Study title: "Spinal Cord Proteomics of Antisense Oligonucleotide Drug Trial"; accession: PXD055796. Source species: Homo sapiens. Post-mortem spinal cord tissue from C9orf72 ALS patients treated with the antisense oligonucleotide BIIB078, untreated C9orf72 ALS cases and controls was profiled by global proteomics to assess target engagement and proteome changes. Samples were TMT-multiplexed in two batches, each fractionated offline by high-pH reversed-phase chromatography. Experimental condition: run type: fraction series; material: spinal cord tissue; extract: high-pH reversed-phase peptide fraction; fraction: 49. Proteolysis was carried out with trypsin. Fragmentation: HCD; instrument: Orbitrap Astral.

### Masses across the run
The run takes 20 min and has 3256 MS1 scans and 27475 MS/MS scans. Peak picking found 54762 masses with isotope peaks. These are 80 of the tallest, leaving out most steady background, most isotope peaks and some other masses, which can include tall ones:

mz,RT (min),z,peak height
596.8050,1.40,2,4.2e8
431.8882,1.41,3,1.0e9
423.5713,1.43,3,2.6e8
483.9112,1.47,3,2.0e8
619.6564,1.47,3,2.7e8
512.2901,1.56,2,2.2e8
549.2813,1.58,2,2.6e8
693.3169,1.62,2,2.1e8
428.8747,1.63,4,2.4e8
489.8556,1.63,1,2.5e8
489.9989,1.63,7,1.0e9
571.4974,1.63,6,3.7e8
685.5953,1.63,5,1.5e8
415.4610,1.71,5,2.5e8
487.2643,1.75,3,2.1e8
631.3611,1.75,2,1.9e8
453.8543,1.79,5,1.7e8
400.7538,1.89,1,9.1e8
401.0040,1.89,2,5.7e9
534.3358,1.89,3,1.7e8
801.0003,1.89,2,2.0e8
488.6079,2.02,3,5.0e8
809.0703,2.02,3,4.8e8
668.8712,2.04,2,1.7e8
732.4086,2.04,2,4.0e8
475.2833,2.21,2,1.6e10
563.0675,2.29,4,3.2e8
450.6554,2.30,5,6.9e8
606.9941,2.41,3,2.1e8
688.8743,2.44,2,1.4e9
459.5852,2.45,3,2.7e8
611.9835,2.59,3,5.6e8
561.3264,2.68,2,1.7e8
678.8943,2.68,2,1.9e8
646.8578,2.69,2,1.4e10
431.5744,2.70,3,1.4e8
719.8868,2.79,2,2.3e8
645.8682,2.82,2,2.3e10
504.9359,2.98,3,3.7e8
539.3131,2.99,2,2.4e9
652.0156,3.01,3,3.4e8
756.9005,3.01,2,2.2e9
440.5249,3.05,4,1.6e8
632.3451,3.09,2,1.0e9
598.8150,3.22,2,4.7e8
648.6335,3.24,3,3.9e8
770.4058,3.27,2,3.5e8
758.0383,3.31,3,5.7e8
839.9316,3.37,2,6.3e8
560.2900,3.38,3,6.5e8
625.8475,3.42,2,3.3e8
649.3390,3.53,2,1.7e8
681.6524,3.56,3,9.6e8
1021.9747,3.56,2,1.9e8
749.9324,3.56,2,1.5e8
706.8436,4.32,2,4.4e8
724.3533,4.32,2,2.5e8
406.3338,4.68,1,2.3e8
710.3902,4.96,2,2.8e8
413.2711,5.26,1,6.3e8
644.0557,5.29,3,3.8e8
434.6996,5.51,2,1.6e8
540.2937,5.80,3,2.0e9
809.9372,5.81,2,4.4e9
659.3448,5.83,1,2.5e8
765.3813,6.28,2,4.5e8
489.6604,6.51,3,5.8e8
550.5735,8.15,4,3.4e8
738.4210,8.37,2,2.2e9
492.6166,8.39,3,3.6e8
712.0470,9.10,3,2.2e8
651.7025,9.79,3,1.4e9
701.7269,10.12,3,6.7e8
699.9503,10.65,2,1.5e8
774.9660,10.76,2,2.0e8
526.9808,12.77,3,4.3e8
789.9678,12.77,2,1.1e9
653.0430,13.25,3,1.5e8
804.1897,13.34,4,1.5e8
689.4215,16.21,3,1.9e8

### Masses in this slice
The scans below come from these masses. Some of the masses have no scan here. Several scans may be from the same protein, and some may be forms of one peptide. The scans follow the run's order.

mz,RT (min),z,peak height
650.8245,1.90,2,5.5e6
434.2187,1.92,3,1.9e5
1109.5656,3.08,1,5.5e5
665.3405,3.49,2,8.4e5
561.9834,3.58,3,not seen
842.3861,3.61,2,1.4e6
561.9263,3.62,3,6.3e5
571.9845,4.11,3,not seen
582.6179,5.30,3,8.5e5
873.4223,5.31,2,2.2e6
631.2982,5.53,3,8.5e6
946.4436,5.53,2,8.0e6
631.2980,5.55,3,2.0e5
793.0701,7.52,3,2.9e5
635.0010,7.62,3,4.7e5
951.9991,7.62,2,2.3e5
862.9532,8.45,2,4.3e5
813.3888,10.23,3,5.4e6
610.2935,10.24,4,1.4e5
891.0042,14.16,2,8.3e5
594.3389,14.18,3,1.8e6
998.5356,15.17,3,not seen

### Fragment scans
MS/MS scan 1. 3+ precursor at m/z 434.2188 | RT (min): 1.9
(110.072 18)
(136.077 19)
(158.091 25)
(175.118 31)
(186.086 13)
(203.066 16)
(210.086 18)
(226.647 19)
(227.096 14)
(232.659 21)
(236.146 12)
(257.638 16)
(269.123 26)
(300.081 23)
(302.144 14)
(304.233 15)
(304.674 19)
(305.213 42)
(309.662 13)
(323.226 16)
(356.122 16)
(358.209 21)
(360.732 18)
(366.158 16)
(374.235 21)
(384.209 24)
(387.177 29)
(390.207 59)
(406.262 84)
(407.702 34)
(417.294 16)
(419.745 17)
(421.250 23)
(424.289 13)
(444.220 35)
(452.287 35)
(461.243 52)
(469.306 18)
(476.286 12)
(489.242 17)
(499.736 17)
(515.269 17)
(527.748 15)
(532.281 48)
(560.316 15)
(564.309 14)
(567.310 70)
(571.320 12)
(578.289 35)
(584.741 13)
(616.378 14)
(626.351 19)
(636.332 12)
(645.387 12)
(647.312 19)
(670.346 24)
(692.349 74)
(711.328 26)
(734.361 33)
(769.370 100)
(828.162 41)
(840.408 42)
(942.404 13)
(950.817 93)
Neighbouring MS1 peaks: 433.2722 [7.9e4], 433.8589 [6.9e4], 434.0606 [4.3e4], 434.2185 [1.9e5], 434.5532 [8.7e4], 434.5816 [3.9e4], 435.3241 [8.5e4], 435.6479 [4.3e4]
Peptide: [TMTpro]-FDSDAASQR
Est. probability: 99%
Peak assignments: 158.091 = y1-17 | 175.118 = y1 | 257.638 = y5-18^2 | 305.213 = whole tag | 390.207 = y3 | 424.289 = a1 | 444.220 = y4-17 | 452.287 = b1 | 461.243 = y4 | 532.281 = y5 | 567.310 = b2 | 626.351 = a3 | 636.332 = b3-18 | 647.312 = y6 | 769.370 = b4 | 840.408 = b5

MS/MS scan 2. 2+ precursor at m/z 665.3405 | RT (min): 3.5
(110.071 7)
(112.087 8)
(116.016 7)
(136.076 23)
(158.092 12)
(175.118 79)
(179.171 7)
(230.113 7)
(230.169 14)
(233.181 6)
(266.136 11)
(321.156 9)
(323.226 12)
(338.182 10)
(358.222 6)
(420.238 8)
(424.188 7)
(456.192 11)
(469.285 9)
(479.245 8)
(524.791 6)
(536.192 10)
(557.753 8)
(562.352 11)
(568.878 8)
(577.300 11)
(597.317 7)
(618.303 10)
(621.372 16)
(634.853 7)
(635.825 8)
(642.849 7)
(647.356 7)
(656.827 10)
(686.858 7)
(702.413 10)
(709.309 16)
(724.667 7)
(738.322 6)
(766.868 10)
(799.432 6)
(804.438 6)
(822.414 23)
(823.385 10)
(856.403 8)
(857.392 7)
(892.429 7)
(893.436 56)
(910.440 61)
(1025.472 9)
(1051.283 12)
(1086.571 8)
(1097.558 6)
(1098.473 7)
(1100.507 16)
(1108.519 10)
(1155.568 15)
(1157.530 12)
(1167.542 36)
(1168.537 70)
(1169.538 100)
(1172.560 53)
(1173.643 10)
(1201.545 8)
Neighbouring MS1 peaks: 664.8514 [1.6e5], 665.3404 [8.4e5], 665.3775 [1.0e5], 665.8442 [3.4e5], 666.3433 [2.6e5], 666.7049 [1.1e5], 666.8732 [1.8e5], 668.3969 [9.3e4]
Peptide: [TMTpro]-DEC[Carbamidomethyl]LAVYR
Est. probability: 99%
Peak assignments: 112.087 = imm R-17 | 136.076 = imm Y | 158.092 = y1-17 | 175.118 = y1 | 321.156 = y2-17 | 338.182 = y2 | 420.238 = b1 | 621.372 = y5 | 656.827 = precursor-17^2 | 709.309 = b3 | 822.414 = b4 | 892.429 = y7-18 | 893.436 = b5 | 910.440 = y7 | 1155.568 = b7

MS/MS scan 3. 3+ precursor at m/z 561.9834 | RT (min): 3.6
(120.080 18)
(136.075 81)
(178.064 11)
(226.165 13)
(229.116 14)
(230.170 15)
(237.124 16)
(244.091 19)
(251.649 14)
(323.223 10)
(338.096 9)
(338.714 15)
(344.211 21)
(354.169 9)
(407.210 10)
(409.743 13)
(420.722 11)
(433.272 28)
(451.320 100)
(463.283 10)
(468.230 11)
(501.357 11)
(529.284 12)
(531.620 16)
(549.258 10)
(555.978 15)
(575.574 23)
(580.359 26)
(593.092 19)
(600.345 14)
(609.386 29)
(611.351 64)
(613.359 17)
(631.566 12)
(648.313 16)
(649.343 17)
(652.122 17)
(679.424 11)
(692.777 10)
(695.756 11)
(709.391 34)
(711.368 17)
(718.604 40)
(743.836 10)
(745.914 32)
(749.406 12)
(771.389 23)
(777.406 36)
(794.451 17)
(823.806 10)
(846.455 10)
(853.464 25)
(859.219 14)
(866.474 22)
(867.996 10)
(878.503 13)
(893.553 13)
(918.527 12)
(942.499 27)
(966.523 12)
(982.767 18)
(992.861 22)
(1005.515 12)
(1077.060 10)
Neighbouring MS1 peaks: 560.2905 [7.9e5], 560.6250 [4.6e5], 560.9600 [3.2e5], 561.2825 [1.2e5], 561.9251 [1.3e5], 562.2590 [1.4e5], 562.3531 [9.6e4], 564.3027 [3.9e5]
Peptide: [TMTpro]-QSEQLDVEK[TMTpro]
Est. probability: 99%
Peak assignments: 226.165 = y1^2 | 433.272 = b1 | 451.320 = y1 | 555.978 = precursor-18^3 | 580.359 = y2 | 649.343 = b3 | 679.424 = y3 | 749.406 = a4 | 777.406 = b4 | 794.451 = y4 | 1005.515 = b6

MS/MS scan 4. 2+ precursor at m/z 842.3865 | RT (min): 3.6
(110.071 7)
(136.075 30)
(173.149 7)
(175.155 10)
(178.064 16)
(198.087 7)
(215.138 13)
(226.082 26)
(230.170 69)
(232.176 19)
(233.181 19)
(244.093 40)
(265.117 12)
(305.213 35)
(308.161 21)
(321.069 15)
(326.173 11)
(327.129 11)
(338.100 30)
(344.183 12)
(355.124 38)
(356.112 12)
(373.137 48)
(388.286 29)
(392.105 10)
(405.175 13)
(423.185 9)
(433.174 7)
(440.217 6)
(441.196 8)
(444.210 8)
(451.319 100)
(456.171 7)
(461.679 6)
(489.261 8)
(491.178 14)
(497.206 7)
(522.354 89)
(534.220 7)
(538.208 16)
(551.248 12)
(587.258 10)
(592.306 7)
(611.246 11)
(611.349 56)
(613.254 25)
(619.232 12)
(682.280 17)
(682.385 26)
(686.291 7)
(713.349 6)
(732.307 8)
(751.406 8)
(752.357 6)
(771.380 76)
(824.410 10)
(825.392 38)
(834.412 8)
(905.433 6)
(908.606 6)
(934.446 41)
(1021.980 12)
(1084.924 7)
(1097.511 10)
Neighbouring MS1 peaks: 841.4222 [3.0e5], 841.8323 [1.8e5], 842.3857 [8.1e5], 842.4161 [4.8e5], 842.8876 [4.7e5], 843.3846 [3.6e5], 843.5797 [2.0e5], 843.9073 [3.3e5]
Peptide: ENELTYYC[Carbamidomethyl]C[Carbamidomethyl]K[TMTpro]
Est. probability: 99%
Peak assignments: 136.075 = imm Y | 226.082 = b2-18 | 244.093 = b2 | 305.213 = whole tag | 326.173 = internal ELT-18 | 344.183 = internal ELT | 355.124 = b3-18 | 356.112 = b3-17 | 373.137 = b3 | 451.319 = y1 | 587.258 = b5 | 611.349 = y2 | 771.380 = y3 | 934.446 = y4 | 1097.511 = y5

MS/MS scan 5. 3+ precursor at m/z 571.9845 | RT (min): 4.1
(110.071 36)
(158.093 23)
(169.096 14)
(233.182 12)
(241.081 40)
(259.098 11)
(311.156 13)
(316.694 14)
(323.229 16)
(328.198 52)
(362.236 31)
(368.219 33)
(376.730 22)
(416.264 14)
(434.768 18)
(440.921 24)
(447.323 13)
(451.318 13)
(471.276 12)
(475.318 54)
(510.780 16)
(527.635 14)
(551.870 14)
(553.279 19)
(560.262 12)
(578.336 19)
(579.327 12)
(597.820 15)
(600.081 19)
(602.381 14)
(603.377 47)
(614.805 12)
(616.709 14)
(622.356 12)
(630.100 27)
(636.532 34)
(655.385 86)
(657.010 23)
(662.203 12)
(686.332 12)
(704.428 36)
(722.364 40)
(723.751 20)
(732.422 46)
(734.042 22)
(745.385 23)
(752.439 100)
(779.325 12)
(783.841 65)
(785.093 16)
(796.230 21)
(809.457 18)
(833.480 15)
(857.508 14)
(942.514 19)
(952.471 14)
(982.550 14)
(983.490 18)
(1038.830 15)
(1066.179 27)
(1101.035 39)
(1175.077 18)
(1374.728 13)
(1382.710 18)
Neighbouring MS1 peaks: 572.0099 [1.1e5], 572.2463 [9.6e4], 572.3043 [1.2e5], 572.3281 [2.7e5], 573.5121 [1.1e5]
Peptide: [TMTpro]-GIQEETPPAAQLR
Est. probability: 99%
Peak assignments: 158.093 = y1-17 | 328.198 = y6^2 | 362.236 = b1 | 376.730 = y7^2 | 416.264 = y3 | 447.323 = a2 | 475.318 = b2 | 603.377 = b3 | 655.385 = y6 | 704.428 = a4 | 732.422 = b4 | 752.439 = y7 | 982.550 = y9

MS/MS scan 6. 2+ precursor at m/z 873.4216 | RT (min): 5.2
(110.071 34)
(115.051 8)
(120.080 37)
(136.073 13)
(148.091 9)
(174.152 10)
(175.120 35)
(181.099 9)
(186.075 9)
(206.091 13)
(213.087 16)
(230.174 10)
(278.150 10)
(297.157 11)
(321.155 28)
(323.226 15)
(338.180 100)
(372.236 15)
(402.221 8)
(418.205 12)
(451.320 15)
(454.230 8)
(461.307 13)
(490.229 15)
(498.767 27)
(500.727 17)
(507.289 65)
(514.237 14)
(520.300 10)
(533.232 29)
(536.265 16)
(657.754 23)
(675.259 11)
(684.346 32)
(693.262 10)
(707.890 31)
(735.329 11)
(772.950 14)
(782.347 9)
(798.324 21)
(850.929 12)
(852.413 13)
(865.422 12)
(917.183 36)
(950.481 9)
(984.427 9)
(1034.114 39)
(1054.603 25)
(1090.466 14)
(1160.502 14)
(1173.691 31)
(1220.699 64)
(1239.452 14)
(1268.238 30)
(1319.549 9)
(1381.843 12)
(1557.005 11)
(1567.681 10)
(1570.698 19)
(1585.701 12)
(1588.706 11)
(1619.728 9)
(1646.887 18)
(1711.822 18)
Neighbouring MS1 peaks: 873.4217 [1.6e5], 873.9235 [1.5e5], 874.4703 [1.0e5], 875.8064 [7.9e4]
Peptide: [TMTpro]-GVNDNEEGFFSAR
Est. probability: 35%
Peak assignments: 120.080 = imm F | 175.120 = y1 | 461.307 = b2 | 684.346 = y6

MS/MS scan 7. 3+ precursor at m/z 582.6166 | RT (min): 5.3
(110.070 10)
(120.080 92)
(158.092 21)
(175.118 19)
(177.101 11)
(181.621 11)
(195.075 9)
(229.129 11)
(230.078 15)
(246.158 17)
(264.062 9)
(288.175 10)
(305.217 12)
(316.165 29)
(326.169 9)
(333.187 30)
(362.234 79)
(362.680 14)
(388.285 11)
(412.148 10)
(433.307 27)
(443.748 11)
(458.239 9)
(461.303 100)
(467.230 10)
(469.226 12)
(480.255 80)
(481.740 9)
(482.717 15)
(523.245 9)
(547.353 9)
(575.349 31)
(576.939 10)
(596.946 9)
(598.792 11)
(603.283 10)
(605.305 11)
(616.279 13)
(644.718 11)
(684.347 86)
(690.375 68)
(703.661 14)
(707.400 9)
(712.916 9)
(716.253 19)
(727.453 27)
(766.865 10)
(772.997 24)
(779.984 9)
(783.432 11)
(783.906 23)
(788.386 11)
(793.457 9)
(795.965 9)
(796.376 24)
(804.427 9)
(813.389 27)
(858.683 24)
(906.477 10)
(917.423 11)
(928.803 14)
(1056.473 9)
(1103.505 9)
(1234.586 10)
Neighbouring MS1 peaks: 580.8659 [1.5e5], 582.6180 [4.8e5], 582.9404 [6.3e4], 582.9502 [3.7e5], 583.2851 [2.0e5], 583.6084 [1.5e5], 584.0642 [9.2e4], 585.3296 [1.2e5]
Peptide: [TMTpro]-GVNDNEEGFFSAR
Est. probability: 99%
Peak assignments: 120.080 = imm F | 158.092 = y1-17 | 175.118 = y1 | 229.129 = y2-17 | 230.078 = internal ND | 246.158 = y2 | 316.165 = y3-17 | 333.187 = y3 | 362.234 = b1 | 433.307 = a2 | 461.303 = b2 | 480.255 = y4 | 547.353 = a3 | 575.349 = b3 | 576.939 = precursor-17^3 | 684.347 = y6 | 690.375 = b4 | 796.376 = y7-17 | 804.427 = b5 | 813.389 = y7 | 1056.473 = y9

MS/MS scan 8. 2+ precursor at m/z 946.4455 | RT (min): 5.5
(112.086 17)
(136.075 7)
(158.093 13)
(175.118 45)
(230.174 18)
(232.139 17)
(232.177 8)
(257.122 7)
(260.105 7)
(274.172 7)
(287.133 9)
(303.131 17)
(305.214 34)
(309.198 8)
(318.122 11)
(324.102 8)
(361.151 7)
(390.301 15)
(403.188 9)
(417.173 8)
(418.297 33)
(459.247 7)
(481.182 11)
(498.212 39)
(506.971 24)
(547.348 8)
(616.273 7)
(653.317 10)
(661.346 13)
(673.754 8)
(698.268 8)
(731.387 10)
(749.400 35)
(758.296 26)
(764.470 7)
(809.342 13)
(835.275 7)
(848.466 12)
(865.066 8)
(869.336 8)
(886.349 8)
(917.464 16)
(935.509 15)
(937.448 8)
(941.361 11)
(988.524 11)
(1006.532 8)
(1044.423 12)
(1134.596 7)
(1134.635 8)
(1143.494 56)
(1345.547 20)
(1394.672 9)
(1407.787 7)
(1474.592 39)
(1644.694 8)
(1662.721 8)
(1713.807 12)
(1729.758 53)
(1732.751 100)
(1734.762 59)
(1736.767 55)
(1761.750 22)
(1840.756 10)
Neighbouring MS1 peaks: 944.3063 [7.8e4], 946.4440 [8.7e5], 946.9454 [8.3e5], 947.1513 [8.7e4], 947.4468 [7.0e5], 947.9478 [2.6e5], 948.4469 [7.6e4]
Peptide: [TMTpro]-LESDVSAQMEYC[Carbamidomethyl]R
Est. probability: 99%
Peak assignments: 112.086 = imm R-17 | 136.075 = imm Y | 158.093 = y1-17 | 175.118 = y1 | 260.105 = internal QM | 287.133 = internal SAQ | 305.214 = whole tag | 318.122 = y2-17 | 324.102 = internal YC[Carbamidomethyl] | 390.301 = a1 | 418.297 = b1 | 481.182 = y3-17 | 498.212 = y3 | 731.387 = b4-18 | 749.400 = b4 | 758.296 = y5 | 848.466 = b5 | 869.336 = y6-17 | 886.349 = y6 | 935.509 = b6 | 937.448 = precursor-18^2 | 988.524 = b7-18 | 1006.532 = b7 | 1044.423 = y8 | 1134.596 = b8 | 1143.494 = y9 | 1345.547 = y11 | 1394.672 = b10 | 1474.592 = y12

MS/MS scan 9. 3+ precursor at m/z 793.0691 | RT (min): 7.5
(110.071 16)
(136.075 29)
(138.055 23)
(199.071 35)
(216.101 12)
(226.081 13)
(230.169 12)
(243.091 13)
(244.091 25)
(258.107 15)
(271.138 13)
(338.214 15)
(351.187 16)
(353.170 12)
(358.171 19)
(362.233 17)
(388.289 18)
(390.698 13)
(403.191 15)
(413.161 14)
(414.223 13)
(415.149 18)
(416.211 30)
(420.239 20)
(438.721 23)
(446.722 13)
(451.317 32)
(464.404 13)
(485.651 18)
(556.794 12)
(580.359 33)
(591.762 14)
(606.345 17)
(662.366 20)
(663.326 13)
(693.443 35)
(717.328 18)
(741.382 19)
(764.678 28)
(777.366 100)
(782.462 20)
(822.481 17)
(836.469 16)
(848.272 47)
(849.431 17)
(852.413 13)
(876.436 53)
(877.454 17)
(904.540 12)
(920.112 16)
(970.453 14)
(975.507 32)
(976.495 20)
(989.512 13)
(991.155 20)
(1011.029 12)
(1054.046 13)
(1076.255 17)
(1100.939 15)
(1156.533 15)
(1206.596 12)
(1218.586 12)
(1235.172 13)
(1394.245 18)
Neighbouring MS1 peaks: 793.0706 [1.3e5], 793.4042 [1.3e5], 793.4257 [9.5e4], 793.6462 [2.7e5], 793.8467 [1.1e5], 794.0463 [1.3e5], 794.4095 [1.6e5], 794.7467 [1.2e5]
Peptide: [TMTpro]-DNENVVNEYSSELEK[TMTpro]
Est. probability: 99%
Peak assignments: 136.075 = imm Y | 420.239 = b1 | 451.317 = y1 | 580.359 = y2 | 663.326 = b3 | 693.443 = y3 | 777.366 = b4 | 822.481 = y4 | 849.431 = y12-17^2 | 876.436 = b5 | 975.507 = b6 | 1218.586 = b8

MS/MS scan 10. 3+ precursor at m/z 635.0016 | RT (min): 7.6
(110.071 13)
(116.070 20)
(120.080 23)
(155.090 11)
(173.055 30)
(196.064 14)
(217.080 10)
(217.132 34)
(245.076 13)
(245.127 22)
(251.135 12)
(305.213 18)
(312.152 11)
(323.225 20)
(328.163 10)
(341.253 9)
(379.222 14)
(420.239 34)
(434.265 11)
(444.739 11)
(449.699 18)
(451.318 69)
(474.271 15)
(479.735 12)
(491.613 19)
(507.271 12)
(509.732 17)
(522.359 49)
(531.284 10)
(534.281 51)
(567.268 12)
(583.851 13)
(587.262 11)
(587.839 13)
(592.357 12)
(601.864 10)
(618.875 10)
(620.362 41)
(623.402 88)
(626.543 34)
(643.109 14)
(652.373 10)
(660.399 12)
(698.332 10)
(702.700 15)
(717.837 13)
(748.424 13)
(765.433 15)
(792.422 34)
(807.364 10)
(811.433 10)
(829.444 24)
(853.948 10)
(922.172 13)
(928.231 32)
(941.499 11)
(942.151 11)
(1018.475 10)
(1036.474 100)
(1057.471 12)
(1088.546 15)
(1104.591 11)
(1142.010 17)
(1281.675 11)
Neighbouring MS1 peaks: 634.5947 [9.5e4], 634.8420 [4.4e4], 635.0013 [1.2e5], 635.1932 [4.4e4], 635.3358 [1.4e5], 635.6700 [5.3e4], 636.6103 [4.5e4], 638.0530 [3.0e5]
Peptide: [TMTpro]-DSIGDEDPFTAK[TMTpro]
Est. probability: 99%
Peak assignments: 120.080 = imm F | 305.213 = whole tag | 420.239 = b1 | 434.265 = y5^2 | 451.318 = y1 | 507.271 = b2 | 522.359 = y2 | 592.357 = a3 | 623.402 = y3 | 1036.474 = b7

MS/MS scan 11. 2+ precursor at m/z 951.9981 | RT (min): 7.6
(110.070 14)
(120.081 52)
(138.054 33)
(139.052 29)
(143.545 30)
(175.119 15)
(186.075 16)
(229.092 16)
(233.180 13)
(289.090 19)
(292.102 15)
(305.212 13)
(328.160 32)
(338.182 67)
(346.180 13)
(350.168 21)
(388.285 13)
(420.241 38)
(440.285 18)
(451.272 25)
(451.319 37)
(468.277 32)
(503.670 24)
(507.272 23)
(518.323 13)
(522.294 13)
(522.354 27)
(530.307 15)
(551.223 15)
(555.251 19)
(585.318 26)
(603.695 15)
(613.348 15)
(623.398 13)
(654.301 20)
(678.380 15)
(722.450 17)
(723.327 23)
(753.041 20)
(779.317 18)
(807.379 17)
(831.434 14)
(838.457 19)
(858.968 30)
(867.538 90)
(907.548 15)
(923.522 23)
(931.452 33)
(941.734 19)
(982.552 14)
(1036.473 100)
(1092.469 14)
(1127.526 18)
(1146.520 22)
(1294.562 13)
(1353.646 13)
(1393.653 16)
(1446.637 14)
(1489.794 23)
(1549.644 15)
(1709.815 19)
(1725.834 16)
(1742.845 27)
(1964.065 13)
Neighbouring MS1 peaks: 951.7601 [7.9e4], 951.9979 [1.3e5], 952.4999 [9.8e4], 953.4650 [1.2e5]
Same neutral mass as scan 10, at another charge and at about the same time. Recurring here: scan 10's b1, b2, b7, y1, y2 and y3.
Peptide: [TMTpro]-DSIGDEDPFTAK[TMTpro]
Est. probability: 99%
Peak assignments: 120.081 = imm F | 305.212 = whole tag | 420.241 = b1 | 451.319 = y1 | 507.272 = b2 | 522.354 = y2 | 623.398 = y3 | 982.552 = y6 | 1036.473 = b7

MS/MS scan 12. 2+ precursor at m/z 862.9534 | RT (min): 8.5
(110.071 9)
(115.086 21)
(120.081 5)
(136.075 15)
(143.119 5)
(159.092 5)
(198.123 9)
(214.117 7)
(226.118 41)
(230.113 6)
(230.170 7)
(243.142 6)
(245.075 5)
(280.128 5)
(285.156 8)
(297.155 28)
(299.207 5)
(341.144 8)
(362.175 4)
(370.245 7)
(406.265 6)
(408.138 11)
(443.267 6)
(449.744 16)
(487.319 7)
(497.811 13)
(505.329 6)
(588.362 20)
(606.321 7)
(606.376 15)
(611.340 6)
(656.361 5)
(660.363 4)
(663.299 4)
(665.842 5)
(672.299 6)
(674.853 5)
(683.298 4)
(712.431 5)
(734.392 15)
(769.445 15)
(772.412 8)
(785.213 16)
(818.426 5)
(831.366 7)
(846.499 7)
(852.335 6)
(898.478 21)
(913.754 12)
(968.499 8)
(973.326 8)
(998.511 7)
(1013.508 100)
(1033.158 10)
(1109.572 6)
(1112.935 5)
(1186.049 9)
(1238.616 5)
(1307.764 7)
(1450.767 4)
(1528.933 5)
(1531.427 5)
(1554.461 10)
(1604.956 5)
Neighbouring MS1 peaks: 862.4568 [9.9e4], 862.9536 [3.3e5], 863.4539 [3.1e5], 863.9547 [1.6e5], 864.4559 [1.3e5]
Peptide: [TMTpro]-TVTYEDPQAVGGLA
Est. probability: 99%
Peak assignments: 136.075 = imm Y | 214.117 = internal VGG | 285.156 = internal AVGG | 297.155 = internal PQA | 341.144 = internal DPQ | 406.265 = b1 | 408.138 = internal YED | 487.319 = b2-18 | 505.329 = b2 | 588.362 = b3-18 | 606.376 = b3 | 769.445 = b4 | 898.478 = b5 | 1013.508 = b6 | 1238.616 = b8

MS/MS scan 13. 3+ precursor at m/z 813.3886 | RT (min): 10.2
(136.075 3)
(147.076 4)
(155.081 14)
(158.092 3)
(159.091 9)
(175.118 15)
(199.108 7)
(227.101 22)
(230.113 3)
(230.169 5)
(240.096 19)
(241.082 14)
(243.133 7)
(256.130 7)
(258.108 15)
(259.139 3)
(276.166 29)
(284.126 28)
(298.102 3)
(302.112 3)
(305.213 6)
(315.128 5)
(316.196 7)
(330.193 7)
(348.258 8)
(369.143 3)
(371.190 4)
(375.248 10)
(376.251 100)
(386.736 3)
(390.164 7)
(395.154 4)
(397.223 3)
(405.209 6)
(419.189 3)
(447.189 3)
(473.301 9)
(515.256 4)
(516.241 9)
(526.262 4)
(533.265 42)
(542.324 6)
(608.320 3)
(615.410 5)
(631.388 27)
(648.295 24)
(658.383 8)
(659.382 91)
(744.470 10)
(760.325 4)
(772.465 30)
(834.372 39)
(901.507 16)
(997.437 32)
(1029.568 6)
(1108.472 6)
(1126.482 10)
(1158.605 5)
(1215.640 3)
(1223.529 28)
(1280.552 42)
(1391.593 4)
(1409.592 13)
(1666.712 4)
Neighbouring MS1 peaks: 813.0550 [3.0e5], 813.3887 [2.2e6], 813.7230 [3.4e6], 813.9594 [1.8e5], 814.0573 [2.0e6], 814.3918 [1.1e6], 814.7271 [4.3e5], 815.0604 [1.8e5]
Peptide: [TMTpro]-APWIEQEGPEYWDQETR
Est. probability: 99%
Peak assignments: 136.075 = imm Y | 155.081 = internal GP | 158.092 = y1-17 | 159.091 = imm W | 175.118 = y1 | 199.108 = internal PE-28 | 227.101 = internal PE | 230.113 = internal EQ-28 | 240.096 = internal EQ-18 | 243.133 = internal IE | 258.108 = internal EQ | 259.139 = y2-17 | 276.166 = y2 | 302.112 = internal WD | 305.213 = whole tag | 315.128 = internal QEG | 348.258 = a1 | 371.190 = internal IEQ | 376.251 = b1 | 390.164 = internal PEY | 397.223 = internal PWI | 405.209 = y3 | 447.189 = internal GPEY | 473.301 = b2 | 515.256 = y4-18 | 516.241 = y4-17 | 526.262 = internal PWIE | 533.265 = y4 | 631.388 = a3 | 648.295 = y5 | 659.382 = b3 | 744.470 = a4 | 760.325 = y12-18^2 | 772.465 = b4 | 834.372 = y6 | 901.507 = b5 | 997.437 = y7 | 1029.568 = b6 | 1108.472 = y8-18 | 1126.482 = y8 | 1158.605 = b7 | 1215.640 = b8 | 1223.529 = y9 | 1280.552 = y10 | 1391.593 = y11-18 | 1409.592 = y11 | 1666.712 = y13

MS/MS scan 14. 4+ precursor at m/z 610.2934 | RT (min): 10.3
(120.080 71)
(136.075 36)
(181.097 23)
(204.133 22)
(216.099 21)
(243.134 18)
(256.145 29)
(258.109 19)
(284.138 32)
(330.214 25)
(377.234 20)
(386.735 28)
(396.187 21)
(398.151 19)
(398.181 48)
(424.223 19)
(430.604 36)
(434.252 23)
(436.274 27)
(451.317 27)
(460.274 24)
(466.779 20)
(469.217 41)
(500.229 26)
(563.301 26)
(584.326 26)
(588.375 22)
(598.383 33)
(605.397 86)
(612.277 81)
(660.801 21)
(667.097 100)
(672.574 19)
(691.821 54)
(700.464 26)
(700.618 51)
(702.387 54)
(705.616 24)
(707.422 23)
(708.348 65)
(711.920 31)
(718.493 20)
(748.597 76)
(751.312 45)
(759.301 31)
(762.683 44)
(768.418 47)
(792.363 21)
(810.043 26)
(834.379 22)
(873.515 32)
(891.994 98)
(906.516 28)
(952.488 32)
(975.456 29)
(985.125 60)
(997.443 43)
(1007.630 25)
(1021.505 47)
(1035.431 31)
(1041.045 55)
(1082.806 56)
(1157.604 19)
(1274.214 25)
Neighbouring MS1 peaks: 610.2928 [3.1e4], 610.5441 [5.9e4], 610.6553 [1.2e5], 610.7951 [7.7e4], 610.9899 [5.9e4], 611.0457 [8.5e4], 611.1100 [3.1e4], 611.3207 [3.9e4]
Peptide: [TMTpro]-APWIEQEGPEYWDQETR
Est. probability: 60%
Peak assignments: 136.075 = imm Y | 612.277 = y9^2 | 834.379 = y6 | 997.443 = y7

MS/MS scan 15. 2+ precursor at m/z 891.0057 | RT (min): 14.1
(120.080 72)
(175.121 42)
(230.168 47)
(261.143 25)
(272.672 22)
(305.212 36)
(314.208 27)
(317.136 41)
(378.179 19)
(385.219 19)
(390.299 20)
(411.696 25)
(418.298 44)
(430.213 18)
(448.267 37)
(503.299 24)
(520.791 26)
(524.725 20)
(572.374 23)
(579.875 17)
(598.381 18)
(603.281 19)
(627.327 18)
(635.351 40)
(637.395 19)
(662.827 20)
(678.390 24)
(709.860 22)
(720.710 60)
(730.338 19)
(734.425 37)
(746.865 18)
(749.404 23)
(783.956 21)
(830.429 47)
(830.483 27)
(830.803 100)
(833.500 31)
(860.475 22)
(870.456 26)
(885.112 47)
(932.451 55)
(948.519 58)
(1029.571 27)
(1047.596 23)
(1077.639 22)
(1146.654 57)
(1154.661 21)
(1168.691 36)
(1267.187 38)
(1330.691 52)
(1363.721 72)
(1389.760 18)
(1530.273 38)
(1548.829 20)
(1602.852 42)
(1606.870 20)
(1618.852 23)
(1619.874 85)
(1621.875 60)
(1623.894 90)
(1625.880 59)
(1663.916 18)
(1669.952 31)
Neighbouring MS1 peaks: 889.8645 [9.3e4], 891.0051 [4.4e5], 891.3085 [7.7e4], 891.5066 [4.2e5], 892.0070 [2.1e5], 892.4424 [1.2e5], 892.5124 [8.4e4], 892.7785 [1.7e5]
Peptide: [TMTpro]-LGC[Carbamidomethyl]VVAFLNTNIR
Est. probability: 99%
Peak assignments: 120.080 = imm F | 175.121 = y1 | 385.219 = y3-17 | 390.299 = a1 | 418.298 = b1 | 430.213 = internal C[Carbamidomethyl]VVA | 503.299 = y4 | 635.351 = b3 | 734.425 = b4 | 833.500 = b5 | 860.475 = y7-17 | 948.519 = y8 | 1029.571 = y9-18 | 1047.596 = y9 | 1146.654 = y10 | 1363.721 = y12 | 1606.870 = b12

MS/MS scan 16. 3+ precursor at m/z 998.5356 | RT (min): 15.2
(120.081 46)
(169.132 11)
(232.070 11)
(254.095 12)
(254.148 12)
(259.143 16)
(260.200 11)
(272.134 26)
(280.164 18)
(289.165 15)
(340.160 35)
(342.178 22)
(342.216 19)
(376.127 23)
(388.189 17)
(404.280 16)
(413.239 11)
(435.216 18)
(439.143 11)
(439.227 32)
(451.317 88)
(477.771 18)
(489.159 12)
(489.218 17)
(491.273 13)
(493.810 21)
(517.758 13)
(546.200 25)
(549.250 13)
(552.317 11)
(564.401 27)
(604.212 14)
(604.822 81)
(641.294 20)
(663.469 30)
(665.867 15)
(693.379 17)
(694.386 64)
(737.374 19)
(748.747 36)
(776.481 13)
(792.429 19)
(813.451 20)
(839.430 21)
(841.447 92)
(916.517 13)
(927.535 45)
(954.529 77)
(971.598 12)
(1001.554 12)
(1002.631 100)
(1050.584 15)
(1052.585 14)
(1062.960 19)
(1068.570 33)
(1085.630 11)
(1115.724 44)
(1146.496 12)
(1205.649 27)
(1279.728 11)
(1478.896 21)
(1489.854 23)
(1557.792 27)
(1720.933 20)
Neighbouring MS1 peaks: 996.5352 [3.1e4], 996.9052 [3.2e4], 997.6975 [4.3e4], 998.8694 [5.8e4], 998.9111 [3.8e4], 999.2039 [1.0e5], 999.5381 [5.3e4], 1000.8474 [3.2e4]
Peptide: [TMTpro]-FGNAFLNRFMC[Carbamidomethyl]SQ[Deamidated]LPNQVLK[TMTpro]
Est. probability: 55%
Could also be: [TMTpro]-FGNAFLN[Deamidated]RFMC[Carbamidomethyl]SQLPNQVLK[TMTpro] 20%; [TMTpro]-FGNAFLNRFMC[Carbamidomethyl]SQLPNQVLK[TMTpro] isolated at M+1 5%
Either deamidation, or the instrument picked a heavier isotope.
Peak assignments for the leading candidate: 120.081 = imm F | 340.160 = internal PNQ | 342.178 = internal NQV | 435.216 = internal RFM | 439.143 = internal FMC[Carbamidomethyl] | 439.227 = internal PNQV | 451.317 = y1 | 564.401 = y2 | 663.469 = y3 | 694.386 = b4 | 813.451 = a5 | 841.447 = b5 | 954.529 = b6 | 1002.631 = y6 | 1068.570 = b7 | 1115.724 = y7

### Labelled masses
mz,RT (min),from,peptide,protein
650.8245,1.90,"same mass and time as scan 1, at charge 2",[TMTpro]-FDSDAASQR,HLA-A
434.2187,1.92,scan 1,[TMTpro]-FDSDAASQR,HLA-A
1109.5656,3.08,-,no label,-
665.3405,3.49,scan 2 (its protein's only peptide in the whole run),[TMTpro]-DEC[Carbamidomethyl]LAVYR,SRP72 (rests on one peptide)
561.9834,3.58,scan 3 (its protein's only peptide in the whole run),[TMTpro]-QSEQLDVEK[TMTpro],GCC2 (rests on one peptide)
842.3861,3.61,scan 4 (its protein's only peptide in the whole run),ENELTYYC[Carbamidomethyl]C[Carbamidomethyl]K[TMTpro],CD59 (rests on one peptide)
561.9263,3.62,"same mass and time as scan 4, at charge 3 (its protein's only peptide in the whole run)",ENELTYYC[Carbamidomethyl]C[Carbamidomethyl]K[TMTpro],CD59 (rests on one peptide)
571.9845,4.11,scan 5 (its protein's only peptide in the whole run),[TMTpro]-GIQEETPPAAQLR,ADAMTSL3 (rests on one peptide)
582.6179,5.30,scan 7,[TMTpro]-GVNDNEEGFFSAR,FGB
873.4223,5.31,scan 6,[TMTpro]-GVNDNEEGFFSAR (only a guess),"FGB, if the peptide is right"
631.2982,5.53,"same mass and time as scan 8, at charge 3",[TMTpro]-LESDVSAQMEYC[Carbamidomethyl]R,FGB
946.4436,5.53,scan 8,[TMTpro]-LESDVSAQMEYC[Carbamidomethyl]R,FGB
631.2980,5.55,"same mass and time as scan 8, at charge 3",[TMTpro]-LESDVSAQMEYC[Carbamidomethyl]R,FGB
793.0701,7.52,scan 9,[TMTpro]-DNENVVNEYSSELEK[TMTpro],FGB
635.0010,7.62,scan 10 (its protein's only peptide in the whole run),[TMTpro]-DSIGDEDPFTAK[TMTpro],IFT122 (rests on one peptide)
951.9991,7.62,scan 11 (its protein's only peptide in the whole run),[TMTpro]-DSIGDEDPFTAK[TMTpro],IFT122 (rests on one peptide)
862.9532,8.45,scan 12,[TMTpro]-TVTYEDPQAVGGLA,TOM1L2
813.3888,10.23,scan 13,[TMTpro]-APWIEQEGPEYWDQETR,HLA-A
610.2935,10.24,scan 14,[TMTpro]-APWIEQEGPEYWDQETR (uncertain),"HLA-A, if the peptide is right"
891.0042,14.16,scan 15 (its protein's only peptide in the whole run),[TMTpro]-LGC[Carbamidomethyl]VVAFLNTNIR,SLC27A6 (rests on one peptide)
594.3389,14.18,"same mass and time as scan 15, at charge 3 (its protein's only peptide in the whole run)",[TMTpro]-LGC[Carbamidomethyl]VVAFLNTNIR,SLC27A6 (rests on one peptide)
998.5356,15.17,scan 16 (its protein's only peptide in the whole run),[TMTpro]-FGNAFLNRFMC[Carbamidomethyl]SQ[Deamidated]LPNQVLK[TMTpro] (uncertain),EHD4 (rests on one peptide)

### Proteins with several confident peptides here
- Scans 1 and 13: 2 peptides of HLA class I histocompatibility antigen, A alpha chain (HLA-A, P04439). These scans cover residues 60-68 and 73-89 of its 365 residues. Scan 14 may belong here too.
- Scans 7, 8 and 9: 3 peptides of Fibrinogen beta chain (FGB, P02675). These scans cover residues 32-44, 164-178 and 212-224 of its 491 residues. Scan 6 may belong here too.